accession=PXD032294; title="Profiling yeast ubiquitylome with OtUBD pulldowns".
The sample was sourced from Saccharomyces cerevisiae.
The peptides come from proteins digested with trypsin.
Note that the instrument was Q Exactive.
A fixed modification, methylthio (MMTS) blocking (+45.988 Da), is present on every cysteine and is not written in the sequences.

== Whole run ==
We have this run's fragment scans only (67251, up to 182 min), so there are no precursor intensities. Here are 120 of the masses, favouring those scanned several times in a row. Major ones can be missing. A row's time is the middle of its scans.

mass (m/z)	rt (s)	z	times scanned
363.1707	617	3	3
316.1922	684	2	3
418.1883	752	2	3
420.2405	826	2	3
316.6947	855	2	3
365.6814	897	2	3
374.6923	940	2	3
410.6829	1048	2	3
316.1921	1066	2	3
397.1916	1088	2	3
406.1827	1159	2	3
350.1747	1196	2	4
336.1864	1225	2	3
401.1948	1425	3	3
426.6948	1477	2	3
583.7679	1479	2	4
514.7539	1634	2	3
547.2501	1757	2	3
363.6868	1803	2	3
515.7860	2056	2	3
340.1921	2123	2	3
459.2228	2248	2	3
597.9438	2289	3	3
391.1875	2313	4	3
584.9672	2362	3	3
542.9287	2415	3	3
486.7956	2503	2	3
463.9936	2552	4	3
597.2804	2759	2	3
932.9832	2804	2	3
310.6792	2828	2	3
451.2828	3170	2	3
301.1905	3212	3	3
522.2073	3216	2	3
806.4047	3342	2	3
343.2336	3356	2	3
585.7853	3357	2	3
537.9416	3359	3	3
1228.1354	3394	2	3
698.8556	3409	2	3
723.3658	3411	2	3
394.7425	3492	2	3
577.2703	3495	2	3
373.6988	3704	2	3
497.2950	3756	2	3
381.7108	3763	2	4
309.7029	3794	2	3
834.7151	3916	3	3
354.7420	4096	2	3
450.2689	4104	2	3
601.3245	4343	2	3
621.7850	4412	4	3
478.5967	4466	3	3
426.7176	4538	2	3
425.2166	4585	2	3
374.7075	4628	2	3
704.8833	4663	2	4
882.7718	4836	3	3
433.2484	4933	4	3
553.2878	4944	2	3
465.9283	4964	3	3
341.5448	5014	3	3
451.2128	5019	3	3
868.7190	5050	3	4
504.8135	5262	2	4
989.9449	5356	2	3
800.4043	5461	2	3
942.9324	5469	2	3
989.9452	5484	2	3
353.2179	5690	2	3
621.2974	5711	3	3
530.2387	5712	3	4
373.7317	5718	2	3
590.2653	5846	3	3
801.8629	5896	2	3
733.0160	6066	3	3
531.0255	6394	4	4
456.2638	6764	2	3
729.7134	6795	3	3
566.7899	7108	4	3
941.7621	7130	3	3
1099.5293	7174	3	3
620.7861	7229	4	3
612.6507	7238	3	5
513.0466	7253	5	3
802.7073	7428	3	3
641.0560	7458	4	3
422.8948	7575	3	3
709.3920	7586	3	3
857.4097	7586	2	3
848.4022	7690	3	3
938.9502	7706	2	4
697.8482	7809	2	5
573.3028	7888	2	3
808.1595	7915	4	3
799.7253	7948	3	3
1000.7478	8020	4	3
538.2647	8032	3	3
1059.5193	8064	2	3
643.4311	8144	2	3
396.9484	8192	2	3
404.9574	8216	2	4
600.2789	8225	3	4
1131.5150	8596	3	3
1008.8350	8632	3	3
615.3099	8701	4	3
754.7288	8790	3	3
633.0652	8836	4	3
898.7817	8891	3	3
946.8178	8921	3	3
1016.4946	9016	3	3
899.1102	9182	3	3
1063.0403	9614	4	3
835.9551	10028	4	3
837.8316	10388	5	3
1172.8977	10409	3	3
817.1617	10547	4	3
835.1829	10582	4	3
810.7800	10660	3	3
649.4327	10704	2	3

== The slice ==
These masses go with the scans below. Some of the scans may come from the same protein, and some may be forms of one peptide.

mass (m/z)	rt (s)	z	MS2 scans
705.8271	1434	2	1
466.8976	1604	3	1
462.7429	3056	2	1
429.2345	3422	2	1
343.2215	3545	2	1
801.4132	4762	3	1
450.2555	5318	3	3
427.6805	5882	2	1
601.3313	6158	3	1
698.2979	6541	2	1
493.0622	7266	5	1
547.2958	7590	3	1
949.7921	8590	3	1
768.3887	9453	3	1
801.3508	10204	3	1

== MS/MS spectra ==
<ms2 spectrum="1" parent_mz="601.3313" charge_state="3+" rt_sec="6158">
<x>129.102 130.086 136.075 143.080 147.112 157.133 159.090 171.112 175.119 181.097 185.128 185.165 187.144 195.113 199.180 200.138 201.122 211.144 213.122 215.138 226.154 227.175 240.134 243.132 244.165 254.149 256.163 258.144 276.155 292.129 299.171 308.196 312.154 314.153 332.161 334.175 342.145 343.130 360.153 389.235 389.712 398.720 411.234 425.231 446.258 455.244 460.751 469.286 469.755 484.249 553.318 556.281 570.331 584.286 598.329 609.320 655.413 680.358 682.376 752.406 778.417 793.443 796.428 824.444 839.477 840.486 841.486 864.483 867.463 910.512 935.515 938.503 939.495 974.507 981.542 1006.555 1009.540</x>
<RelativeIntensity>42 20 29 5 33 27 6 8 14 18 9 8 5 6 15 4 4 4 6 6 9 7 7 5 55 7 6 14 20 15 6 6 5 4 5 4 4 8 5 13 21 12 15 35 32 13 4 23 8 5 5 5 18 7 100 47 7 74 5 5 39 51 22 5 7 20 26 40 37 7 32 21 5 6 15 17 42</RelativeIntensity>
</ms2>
Call: RVVNEPTAAALAYGLEK
P(correct): 0.99
From: Import motor subunit, mitochondrial (SSC1, P0CS90)
Annotated peaks: 129.10 = y1-H2O, 130.09 = y1-NH3, 136.08 = Imm-Y, 143.08 = int AA, 147.11 = y1, 157.13 = int AL-CO, 171.11 = int GL, 185.13 = int AL, 215.14 = int LE-CO, 243.13 = int LE, 256.16 = int AAL, 258.14 = y2-H2O, 276.16 = y2, 292.13 = int AYG, 334.18 = int YGL, 389.24 = y3, 389.71 = b7-H2O²⁺, 398.72 = b7²⁺, 425.23 = b8-H2O²⁺, 446.26 = y4, 460.75 = b9-H2O²⁺, 469.29 = b4, 469.76 = b9²⁺, 570.33 = a5, 598.33 = b5, 609.32 = y5, 680.36 = y6, 778.42 = b7-H2O, 793.44 = y7, 796.43 = b7, 864.48 = y8, 867.46 = b8, 910.51 = a9, 935.52 = y9, 938.50 = b9, 981.54 = a10, 1006.56 = y10, 1009.54 = b10

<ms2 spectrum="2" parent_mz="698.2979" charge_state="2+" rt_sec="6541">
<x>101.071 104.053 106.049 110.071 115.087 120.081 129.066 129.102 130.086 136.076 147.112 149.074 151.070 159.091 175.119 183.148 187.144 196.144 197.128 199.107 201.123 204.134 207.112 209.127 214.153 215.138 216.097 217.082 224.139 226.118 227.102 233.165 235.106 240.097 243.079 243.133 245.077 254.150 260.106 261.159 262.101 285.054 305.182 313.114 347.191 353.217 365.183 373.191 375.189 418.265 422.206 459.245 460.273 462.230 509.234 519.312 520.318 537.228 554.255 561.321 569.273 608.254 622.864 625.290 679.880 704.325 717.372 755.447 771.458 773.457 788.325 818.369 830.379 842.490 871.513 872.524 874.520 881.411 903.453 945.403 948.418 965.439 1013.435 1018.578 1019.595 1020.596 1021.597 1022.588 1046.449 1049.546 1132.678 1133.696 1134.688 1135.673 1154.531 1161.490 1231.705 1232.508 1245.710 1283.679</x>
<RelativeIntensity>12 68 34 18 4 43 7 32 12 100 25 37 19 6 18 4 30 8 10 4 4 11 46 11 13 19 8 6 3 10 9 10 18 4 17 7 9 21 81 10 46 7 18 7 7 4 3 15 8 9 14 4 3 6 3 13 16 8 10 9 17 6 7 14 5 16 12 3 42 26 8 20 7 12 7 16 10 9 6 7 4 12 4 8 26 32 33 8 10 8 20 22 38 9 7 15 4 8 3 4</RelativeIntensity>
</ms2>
Call: YADTDNFFGSMK
P(correct): 0.99
From: Protein SSH4 (SSH4, P32343)
Annotated peaks: 104.05 = Imm-M, 120.08 = Imm-F, 129.10 = y1-H2O, 130.09 = y1-NH3, 136.08 = Imm-Y, 147.11 = y1, 207.11 = a2, 235.11 = b2, 365.18 = y3, 422.21 = y4, 569.27 = y5, 608.25 = y11-NH3²⁺, 830.38 = y7, 945.40 = y8, 1046.45 = y9, 1161.49 = y10, 1232.51 = y11

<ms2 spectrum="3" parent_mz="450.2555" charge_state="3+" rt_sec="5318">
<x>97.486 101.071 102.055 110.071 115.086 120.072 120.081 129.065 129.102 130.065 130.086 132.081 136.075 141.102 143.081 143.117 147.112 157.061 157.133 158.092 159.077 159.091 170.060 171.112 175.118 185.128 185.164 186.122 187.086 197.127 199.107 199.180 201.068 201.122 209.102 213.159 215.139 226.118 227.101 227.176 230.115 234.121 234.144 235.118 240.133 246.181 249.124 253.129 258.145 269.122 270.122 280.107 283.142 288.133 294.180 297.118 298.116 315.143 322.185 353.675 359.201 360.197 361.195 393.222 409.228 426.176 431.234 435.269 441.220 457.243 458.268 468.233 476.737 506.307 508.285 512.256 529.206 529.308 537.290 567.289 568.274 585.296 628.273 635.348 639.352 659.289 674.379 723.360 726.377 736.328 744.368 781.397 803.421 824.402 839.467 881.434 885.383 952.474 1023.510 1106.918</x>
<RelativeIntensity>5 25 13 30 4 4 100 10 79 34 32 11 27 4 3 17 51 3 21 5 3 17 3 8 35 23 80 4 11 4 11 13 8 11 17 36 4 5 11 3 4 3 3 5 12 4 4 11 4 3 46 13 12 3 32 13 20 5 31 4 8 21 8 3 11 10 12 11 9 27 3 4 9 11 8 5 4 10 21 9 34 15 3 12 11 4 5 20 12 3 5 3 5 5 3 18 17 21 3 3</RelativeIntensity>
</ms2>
Call: no confident match

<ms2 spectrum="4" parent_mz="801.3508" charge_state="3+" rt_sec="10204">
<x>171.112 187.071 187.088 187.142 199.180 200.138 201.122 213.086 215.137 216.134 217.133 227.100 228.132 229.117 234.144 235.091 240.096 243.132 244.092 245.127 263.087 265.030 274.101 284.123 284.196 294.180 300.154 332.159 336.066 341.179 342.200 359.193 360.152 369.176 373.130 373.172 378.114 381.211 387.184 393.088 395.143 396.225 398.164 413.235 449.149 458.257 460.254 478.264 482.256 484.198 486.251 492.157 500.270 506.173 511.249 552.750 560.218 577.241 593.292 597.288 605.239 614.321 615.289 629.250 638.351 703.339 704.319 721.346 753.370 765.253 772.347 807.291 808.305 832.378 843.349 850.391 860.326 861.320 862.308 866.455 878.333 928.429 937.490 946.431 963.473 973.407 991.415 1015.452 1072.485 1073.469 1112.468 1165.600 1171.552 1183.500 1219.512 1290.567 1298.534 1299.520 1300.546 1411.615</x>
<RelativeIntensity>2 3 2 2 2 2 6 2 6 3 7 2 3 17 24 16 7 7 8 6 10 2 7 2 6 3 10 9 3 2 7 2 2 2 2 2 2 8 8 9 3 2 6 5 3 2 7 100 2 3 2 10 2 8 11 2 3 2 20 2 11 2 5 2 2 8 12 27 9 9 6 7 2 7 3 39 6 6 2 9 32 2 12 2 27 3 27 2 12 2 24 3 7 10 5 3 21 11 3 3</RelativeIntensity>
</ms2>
Call: ICDQVSDAILDACLEQDPFSK
P(correct): 0.99
From: S-adenosylmethionine synthase 2 (SAM2, P19358)
Annotated peaks: 187.07 = int DA, 200.14 = int QV-CO, 201.12 = int LD-CO, 213.09 = int DP, 215.14 = int LE-CO, 216.13 = y2-H2O, 217.13 = int PF-CO, 228.13 = int QV, 229.12 = int LD, 234.14 = y2, 235.09 = a2, 243.13 = int LE, 244.09 = int DQ, 245.13 = int PF, 263.09 = b2, 265.03 = int CD, 274.10 = int SDA, 300.15 = int DAI, 332.16 = int PFS, 336.07 = int DAC, 342.20 = int ILD, 360.15 = int DPF, 373.17 = int VSDA, 378.11 = b3, 381.21 = y3, 387.18 = int SDAI, 393.09 = int CDQ, 413.24 = int DAIL, 449.15 = int LDAC, 460.25 = y4-H2O, 478.26 = y4, 492.16 = int CDQV, 506.17 = b4, 577.24 = a5, 593.29 = y5, 605.24 = b5, 703.34 = y6-H2O, 704.32 = y6-NH3, 721.35 = y6, 807.29 = b7, 832.38 = y7-H2O, 850.39 = y7, 860.33 = b8-H2O, 878.33 = b8, 963.47 = y8, 973.41 = b9-H2O, 991.42 = b9, 1112.47 = y9, 1183.50 = y10, 1290.57 = b12, 1298.53 = y11, 1411.62 = y12

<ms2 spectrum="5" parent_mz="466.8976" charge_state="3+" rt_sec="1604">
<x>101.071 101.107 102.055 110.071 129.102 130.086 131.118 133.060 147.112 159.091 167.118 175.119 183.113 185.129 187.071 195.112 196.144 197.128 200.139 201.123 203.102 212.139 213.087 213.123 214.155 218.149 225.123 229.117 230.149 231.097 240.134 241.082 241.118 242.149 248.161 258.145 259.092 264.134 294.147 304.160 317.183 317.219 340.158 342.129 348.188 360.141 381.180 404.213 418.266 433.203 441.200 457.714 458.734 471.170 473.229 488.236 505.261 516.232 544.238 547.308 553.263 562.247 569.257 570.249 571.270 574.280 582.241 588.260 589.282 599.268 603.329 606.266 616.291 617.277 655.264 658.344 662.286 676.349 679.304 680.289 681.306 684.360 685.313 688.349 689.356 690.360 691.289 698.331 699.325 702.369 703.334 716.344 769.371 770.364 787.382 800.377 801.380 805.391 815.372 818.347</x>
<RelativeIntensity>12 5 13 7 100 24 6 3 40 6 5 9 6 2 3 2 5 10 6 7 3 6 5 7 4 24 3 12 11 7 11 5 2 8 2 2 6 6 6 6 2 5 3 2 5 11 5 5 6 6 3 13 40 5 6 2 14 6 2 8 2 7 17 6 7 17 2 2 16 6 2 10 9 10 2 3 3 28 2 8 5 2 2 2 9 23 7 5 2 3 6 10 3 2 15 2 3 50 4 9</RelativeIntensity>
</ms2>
Call: TKTEELQTSSM[Oxidation]K
P(correct): 0.99
From: Import motor subunit, mitochondrial (SSC1, P0CS90)
Annotated peaks: 101.07 = Imm-Q, 101.11 = Imm-K, 102.06 = Imm-E, 129.10 = y1-H2O, 130.09 = y1-NH3, 147.11 = y1, 212.14 = b2-H2O, 213.12 = b2-NH3, 230.15 = b2, 294.15 = y2, 317.18 = y3-CH4SO, 340.16 = y6-H2O²⁺, 381.18 = y3, 404.21 = y4-CH4SO, 505.26 = y5-CH4SO, 569.26 = y5, 571.27 = b5-H2O, 589.28 = b5, 679.30 = y6-H2O, 680.29 = y6-NH3, 684.36 = b6-H2O, 702.37 = b6

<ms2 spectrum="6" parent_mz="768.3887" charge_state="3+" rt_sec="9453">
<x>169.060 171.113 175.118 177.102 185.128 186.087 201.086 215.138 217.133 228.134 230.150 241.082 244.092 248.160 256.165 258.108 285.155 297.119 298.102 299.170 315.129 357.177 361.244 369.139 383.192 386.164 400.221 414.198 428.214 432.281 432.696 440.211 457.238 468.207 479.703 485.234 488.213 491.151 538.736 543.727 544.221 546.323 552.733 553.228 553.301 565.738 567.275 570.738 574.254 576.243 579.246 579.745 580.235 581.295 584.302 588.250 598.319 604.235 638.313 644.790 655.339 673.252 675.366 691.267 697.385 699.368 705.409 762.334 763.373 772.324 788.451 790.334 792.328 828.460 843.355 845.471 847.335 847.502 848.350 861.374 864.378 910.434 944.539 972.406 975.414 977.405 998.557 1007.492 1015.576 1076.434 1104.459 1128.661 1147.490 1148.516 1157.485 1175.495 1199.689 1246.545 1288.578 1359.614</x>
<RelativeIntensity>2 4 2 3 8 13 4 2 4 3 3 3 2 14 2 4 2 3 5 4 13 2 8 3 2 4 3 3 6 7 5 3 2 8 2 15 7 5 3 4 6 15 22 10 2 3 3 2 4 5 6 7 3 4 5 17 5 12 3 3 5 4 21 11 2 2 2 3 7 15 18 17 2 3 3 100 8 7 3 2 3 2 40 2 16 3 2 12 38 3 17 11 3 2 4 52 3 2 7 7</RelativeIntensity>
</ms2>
Call: GFCHLSVGQEAIAVGIENAITK
P(correct): 0.99
From: Pyruvate dehydrogenase E1 component subunit alpha, mitochondrial (PDA1, P16387)
Annotated peaks: 171.11 = int AV, 177.10 = a2, 185.13 = int AI, 186.09 = int GQ, 201.09 = int EA, 215.14 = int IT, 228.13 = int AVG, 230.15 = y2-H2O, 244.09 = int EN, 248.16 = y2, 256.17 = int AIA, 258.11 = int QE, 285.16 = int VGQ, 297.12 = int GQE-H2O, 299.17 = int NAI, 315.13 = int GQE, 357.18 = int IEN, 361.24 = y3, 386.16 = int GQEA, 400.22 = int NAIT, 414.20 = int VGQE, 428.21 = int IENA, 432.28 = y4, 479.70 = b9-NH3²⁺, 488.21 = b9²⁺, 491.15 = b4, 543.73 = b10-H2O²⁺, 544.22 = b10-NH3²⁺, 546.32 = y5, 552.73 = b10²⁺, 576.24 = a5, 579.25 = b11-H2O²⁺, 579.75 = b11-H2O²⁺ M+1, 588.25 = b11²⁺, 604.24 = b5, 644.79 = b12²⁺, 673.25 = b6-H2O, 675.37 = y6, 691.27 = b6, 772.32 = b7-H2O, 788.45 = y7, 790.33 = b7, 845.47 = y8, 944.54 = y9, 975.41 = b9, 998.56 = y10-NH3, 1015.58 = y10, 1104.46 = b10, 1128.66 = y11, 1157.49 = b11-H2O, 1175.50 = b11, 1199.69 = y12, 1288.58 = b12, 1359.61 = b13

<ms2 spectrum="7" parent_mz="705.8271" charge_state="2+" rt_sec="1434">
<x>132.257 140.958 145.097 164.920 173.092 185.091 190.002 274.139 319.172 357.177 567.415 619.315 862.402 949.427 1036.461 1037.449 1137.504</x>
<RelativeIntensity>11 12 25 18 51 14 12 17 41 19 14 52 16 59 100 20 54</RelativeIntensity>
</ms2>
Call: TATTSSNESNVGSR
P(correct): 0.99
From: DNA-dependent ATPase MGS1 (MGS1, P40151)
Annotated peaks: 145.10 = a2, 173.09 = b2, 274.14 = b3, 319.17 = y3, 357.18 = b4-H2O, 619.32 = y6, 862.40 = y8, 949.43 = y9, 1036.46 = y10, 1137.50 = y11

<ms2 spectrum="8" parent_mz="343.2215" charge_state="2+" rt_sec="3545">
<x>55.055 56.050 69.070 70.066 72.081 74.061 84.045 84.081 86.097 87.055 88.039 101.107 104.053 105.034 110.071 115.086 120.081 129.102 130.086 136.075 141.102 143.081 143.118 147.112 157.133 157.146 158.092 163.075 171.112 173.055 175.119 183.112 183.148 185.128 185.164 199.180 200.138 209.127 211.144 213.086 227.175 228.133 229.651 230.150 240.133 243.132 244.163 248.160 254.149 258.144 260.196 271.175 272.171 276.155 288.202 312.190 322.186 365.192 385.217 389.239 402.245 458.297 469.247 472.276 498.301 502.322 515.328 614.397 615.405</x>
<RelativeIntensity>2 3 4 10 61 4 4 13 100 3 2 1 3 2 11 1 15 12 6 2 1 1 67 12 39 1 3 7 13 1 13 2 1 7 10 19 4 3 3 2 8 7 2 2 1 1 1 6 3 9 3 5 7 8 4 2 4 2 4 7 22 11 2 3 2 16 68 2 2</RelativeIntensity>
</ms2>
Call: none found

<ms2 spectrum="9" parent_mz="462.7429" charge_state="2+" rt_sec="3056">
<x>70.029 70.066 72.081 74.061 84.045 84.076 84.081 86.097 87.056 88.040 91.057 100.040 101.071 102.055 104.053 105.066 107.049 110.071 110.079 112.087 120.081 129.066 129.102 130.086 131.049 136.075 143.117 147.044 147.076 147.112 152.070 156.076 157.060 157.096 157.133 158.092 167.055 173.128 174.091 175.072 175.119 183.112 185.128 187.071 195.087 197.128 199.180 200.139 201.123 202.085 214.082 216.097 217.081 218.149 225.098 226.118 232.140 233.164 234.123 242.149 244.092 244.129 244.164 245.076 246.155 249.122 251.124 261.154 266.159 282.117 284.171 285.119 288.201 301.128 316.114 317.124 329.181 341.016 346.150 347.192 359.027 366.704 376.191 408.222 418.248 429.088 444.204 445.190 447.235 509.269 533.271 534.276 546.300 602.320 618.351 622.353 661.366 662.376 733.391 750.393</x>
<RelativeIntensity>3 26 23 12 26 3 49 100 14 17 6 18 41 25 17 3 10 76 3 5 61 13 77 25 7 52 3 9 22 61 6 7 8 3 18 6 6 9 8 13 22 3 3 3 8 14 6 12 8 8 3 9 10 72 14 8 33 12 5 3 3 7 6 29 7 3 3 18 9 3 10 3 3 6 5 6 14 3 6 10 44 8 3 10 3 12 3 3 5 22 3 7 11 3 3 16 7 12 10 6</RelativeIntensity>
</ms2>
Call: SSQLTFNK
P(correct): 0.99
From: Nicotinate phosphoribosyltransferase (NPT1, P39683)
Annotated peaks: 74.06 = Imm-T, 84.05 = Imm-Q-NH3, 84.08 = Imm-K-NH3, 86.10 = Imm-L/I, 87.06 = Imm-N, 101.07 = Imm-Q, 120.08 = Imm-F, 129.10 = y1-H2O, 130.09 = y1-NH3, 147.08 = a2, 147.11 = y1, 157.06 = b2-H2O, 175.07 = b2, 244.13 = y2-NH3, 261.15 = y2, 285.12 = b3-H2O, 329.18 = int SQL, 366.70 = y6-H2O²⁺, 408.22 = y3, 509.27 = y4, 622.35 = y5, 733.39 = y6-NH3

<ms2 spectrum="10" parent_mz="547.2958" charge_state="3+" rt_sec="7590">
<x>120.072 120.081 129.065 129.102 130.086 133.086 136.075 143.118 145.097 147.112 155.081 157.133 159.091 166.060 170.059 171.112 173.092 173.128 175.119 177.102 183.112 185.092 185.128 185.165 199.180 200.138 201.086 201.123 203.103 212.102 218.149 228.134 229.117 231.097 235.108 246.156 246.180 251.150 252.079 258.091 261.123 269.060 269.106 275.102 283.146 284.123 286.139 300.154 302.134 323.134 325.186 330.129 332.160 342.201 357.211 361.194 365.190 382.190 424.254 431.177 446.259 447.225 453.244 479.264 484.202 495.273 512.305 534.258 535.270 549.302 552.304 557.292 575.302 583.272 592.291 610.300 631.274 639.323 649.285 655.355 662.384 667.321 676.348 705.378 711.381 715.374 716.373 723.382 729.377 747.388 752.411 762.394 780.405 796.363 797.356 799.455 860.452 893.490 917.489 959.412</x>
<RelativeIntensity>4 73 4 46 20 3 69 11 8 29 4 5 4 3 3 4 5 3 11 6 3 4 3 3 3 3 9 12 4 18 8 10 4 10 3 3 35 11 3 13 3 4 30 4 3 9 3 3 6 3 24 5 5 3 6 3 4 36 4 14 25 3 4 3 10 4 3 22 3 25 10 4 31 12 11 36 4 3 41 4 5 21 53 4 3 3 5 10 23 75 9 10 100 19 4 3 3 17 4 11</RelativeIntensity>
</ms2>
Call: MHLIDLGIATEAEVK
P(correct): 0.99
From: Pyruvate dehydrogenase E1 component subunit alpha, mitochondrial (PDA1, P16387)
Annotated peaks: 129.10 = y1-H2O, 130.09 = y1-NH3, 143.12 = int LG-CO, 145.10 = int AT-CO, 147.11 = y1, 155.08 = int AT-H2O, 157.13 = int IA-CO, 171.11 = int LG, 173.09 = int AT, 185.13 = int IA, 201.09 = int EA, 201.12 = int ID-CO, 203.10 = int TE-CO, 229.12 = int ID, 231.10 = int TE, 246.18 = y2, 251.15 = int HL, 269.11 = b2, 284.12 = int ATE-H2O, 286.14 = int DLG, 300.15 = int AEV, 302.13 = int ATE, 330.13 = int EAE, 342.20 = int LID, 357.21 = y3-H2O, 365.19 = y7-H2O²⁺, 382.19 = b3, 431.18 = int TEAE, 446.26 = y4, 495.27 = b4, 557.29 = y5-H2O, 575.30 = y5, 592.29 = b5-H2O, 610.30 = b5, 676.35 = y6, 705.38 = b6-H2O, 723.38 = b6, 729.38 = y7-H2O, 747.39 = y7, 752.41 = a7, 762.39 = b7-H2O, 780.41 = b7, 893.49 = b8, 917.49 = y9

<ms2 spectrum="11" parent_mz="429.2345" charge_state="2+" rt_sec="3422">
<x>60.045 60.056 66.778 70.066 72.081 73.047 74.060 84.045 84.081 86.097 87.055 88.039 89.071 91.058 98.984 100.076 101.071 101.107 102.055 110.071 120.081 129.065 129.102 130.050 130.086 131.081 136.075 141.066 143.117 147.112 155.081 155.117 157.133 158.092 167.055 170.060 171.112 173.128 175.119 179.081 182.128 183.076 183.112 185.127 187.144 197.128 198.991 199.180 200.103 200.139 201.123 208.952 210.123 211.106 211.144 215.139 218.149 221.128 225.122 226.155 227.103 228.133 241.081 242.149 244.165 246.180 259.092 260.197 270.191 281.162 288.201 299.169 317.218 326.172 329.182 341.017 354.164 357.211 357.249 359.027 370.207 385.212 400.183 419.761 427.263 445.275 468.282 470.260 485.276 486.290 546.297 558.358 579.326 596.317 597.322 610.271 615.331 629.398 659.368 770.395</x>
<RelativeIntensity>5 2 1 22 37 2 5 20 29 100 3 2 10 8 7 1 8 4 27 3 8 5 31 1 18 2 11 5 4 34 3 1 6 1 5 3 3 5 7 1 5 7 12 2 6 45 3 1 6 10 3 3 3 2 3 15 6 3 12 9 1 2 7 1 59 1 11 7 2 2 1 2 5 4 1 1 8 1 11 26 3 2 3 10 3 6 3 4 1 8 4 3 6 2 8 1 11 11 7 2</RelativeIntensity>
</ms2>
Call: ELEELPK
P(correct): 0.99
From: Protein SSH4 (SSH4, P32343) (or a close relative)
Annotated peaks: 70.07 = Imm-P, 84.05 = Imm-E-H2O, 84.08 = Imm-K-NH3, 86.10 = Imm-L/I, 101.11 = Imm-K, 102.06 = a1, 129.10 = y1-H2O, 130.09 = y1-NH3, 147.11 = y1, 215.14 = a2, 225.12 = b2-H2O, 226.16 = y2-H2O, 244.17 = y2, 354.16 = b3-H2O, 357.25 = y3, 468.28 = y4-H2O, 486.29 = y4, 597.32 = y5-H2O, 615.33 = y5
Likely also present: QVAIQGIK/2 at m/z 428.77, with 228.13 = b2, 260.20 = y2, 299.17 = b3, 317.22 = y3, 445.28 = y4, 558.36 = y5, 629.40 = y6

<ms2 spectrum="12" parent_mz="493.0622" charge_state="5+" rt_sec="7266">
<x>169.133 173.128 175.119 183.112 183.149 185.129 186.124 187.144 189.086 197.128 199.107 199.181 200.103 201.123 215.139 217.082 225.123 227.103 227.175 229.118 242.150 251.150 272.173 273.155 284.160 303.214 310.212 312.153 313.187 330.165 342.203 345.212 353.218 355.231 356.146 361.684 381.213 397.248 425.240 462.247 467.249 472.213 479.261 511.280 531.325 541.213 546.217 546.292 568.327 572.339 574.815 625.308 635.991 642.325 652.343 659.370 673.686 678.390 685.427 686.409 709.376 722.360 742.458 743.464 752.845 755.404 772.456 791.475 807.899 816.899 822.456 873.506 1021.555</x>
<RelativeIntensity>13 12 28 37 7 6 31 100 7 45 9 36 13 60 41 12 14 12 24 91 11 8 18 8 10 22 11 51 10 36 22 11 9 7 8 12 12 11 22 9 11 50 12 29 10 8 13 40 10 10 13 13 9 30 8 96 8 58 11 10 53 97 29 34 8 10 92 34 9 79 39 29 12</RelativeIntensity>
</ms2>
Call: IDTILSGKPEEEGYHLFLDRK at M+1
P(correct): 0.90
From: Factor arrest protein 8 (FAR8, Q05040)
Annotated peaks: 201.12 = a2, 229.12 = b2, 273.16 = int SGK, 303.21 = y2, 312.15 = b3-H2O, 330.17 = b3, 356.15 = int PEE, 425.24 = b4-H2O, 531.33 = y4, 574.82 = y9²⁺, 678.39 = y5, 791.48 = y6, 807.90 = y13-H2O²⁺, 816.90 = y13²⁺

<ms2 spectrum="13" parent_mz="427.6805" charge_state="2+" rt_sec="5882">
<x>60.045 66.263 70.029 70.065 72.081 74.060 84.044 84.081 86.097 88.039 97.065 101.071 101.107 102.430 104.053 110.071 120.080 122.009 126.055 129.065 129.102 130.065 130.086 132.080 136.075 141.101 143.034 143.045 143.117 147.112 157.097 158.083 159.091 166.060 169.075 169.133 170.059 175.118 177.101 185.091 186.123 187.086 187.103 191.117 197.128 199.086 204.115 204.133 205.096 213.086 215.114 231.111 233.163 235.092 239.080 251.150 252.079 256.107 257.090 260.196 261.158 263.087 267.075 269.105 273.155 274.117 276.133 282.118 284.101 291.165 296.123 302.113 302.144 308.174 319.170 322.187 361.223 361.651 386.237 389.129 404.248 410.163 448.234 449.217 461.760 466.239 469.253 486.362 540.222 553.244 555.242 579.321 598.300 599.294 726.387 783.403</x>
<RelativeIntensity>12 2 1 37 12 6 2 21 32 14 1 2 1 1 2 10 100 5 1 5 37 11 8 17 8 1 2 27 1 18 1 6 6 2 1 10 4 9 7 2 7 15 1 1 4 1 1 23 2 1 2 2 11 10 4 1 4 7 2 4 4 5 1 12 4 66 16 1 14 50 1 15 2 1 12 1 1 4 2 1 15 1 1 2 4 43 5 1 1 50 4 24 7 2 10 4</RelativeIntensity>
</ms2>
Call: DWCLSGK
P(correct): 0.99
From: Pyruvate dehydrogenase E1 component subunit alpha, mitochondrial (PDA1, P16387)
Annotated peaks: 60.05 = Imm-S, 84.08 = Imm-K-NH3, 86.10 = Imm-L/I, 88.04 = a1, 101.11 = Imm-K, 129.10 = y1-H2O, 130.09 = y1-NH3, 147.11 = y1, 159.09 = Imm-W, 186.12 = y2-H2O, 204.13 = y2, 273.16 = y3-H2O, 274.12 = a2, 284.10 = b2-H2O, 291.17 = y3, 302.11 = b2, 361.65 = y6-NH3²⁺, 386.24 = y4-H2O, 404.25 = y4, 553.24 = y5

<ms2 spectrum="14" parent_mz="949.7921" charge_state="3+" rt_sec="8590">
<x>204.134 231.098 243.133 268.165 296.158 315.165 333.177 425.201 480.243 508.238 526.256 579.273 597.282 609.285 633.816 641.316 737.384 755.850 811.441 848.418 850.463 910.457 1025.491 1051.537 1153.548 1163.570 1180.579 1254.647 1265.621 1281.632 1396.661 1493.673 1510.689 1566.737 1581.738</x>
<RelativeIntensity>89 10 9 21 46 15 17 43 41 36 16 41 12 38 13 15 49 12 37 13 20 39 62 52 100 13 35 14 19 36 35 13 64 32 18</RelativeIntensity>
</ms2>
Call: [Gln->pyro-Glu]-QAIETANKADQLANDTENSLKEFEGK
P(correct): 0.99
From: Import motor subunit, mitochondrial (SSC1, P0CS90)
Annotated peaks: 204.13 = y2, 231.10 = int ET, 243.13 = int IE, 268.17 = a3, 296.16 = b3, 315.17 = y3-H2O, 333.18 = y3, 425.20 = b4, 480.24 = y4, 508.24 = b5-H2O, 526.26 = b5, 579.27 = b6-H2O, 597.28 = b6, 609.29 = y5, 633.82 = b12²⁺, 641.32 = y11²⁺, 737.38 = y6, 755.85 = y13²⁺, 850.46 = y7, 910.46 = b9, 1025.49 = b10, 1051.54 = y9, 1153.55 = b11, 1180.58 = y10, 1281.63 = y11, 1396.66 = y12, 1493.67 = y13-NH3, 1510.69 = y13, 1566.74 = b15, 1581.74 = y14

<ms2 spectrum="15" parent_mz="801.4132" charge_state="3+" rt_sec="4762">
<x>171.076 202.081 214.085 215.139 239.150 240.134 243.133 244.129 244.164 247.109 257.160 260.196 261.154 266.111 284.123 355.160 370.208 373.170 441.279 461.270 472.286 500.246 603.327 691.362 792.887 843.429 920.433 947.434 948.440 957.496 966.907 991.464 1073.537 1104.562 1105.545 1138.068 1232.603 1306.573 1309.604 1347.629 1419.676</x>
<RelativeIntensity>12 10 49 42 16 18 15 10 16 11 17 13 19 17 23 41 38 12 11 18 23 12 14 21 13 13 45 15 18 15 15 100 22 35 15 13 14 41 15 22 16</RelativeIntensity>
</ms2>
Call: KQAIETANKADQLANDTENSLK
P(correct): 0.90
From: Import motor subunit, mitochondrial (SSC1, P0CS90)
Annotated peaks: 239.15 = b2-H2O, 240.13 = b2-NH3, 257.16 = b2, 260.20 = y2, 441.28 = b4, 461.27 = y4, 691.36 = y6, 920.43 = y8, 991.46 = y9, 1073.54 = y20²⁺, 1104.56 = y10, 1232.60 = y11, 1347.63 = y12

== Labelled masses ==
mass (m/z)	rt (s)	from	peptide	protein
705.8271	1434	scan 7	TATTSSNESNVGSR	MGS1
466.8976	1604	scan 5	TKTEELQTSSM[Oxidation]K	SSC1
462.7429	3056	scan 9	SSQLTFNK	NPT1
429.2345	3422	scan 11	ELEELPK	SSH4 (or a close relative)
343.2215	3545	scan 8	unassigned	-
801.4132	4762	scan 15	KQAIETANKADQLANDTENSLK	SSC1
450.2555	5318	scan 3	unassigned	-
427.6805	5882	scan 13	DWCLSGK	PDA1
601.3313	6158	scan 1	RVVNEPTAAALAYGLEK	SSC1
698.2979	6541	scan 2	YADTDNFFGSMK	SSH4
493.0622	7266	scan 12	IDTILSGKPEEEGYHLFLDRK at M+1	FAR8
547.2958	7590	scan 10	MHLIDLGIATEAEVK	PDA1
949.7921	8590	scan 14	[Gln->pyro-Glu]-QAIETANKADQLANDTENSLKEFEGK	SSC1
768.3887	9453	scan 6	GFCHLSVGQEAIAVGIENAITK	PDA1
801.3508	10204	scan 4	ICDQVSDAILDACLEQDPFSK	SAM2

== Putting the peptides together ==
- Scans 1, 5, 14 and 15: 4 peptides of Import motor subunit, mitochondrial (SSC1, P0CS90). These scans cover residues 195-211, 553-579 and 615-626 of its 654 residues.
- Scans 2 and 11: 2 peptides of Protein SSH4 (SSH4, P32343). These scans cover residues 126-132 and 450-461 of its 579 residues. 1 of the peptides could also come from a close relative.
- Scans 6, 10 and 13: 3 peptides of Pyruvate dehydrogenase E1 component subunit alpha, mitochondrial (PDA1, P16387). These scans cover residues 109-130, 291-297 and 342-356 of its 420 residues.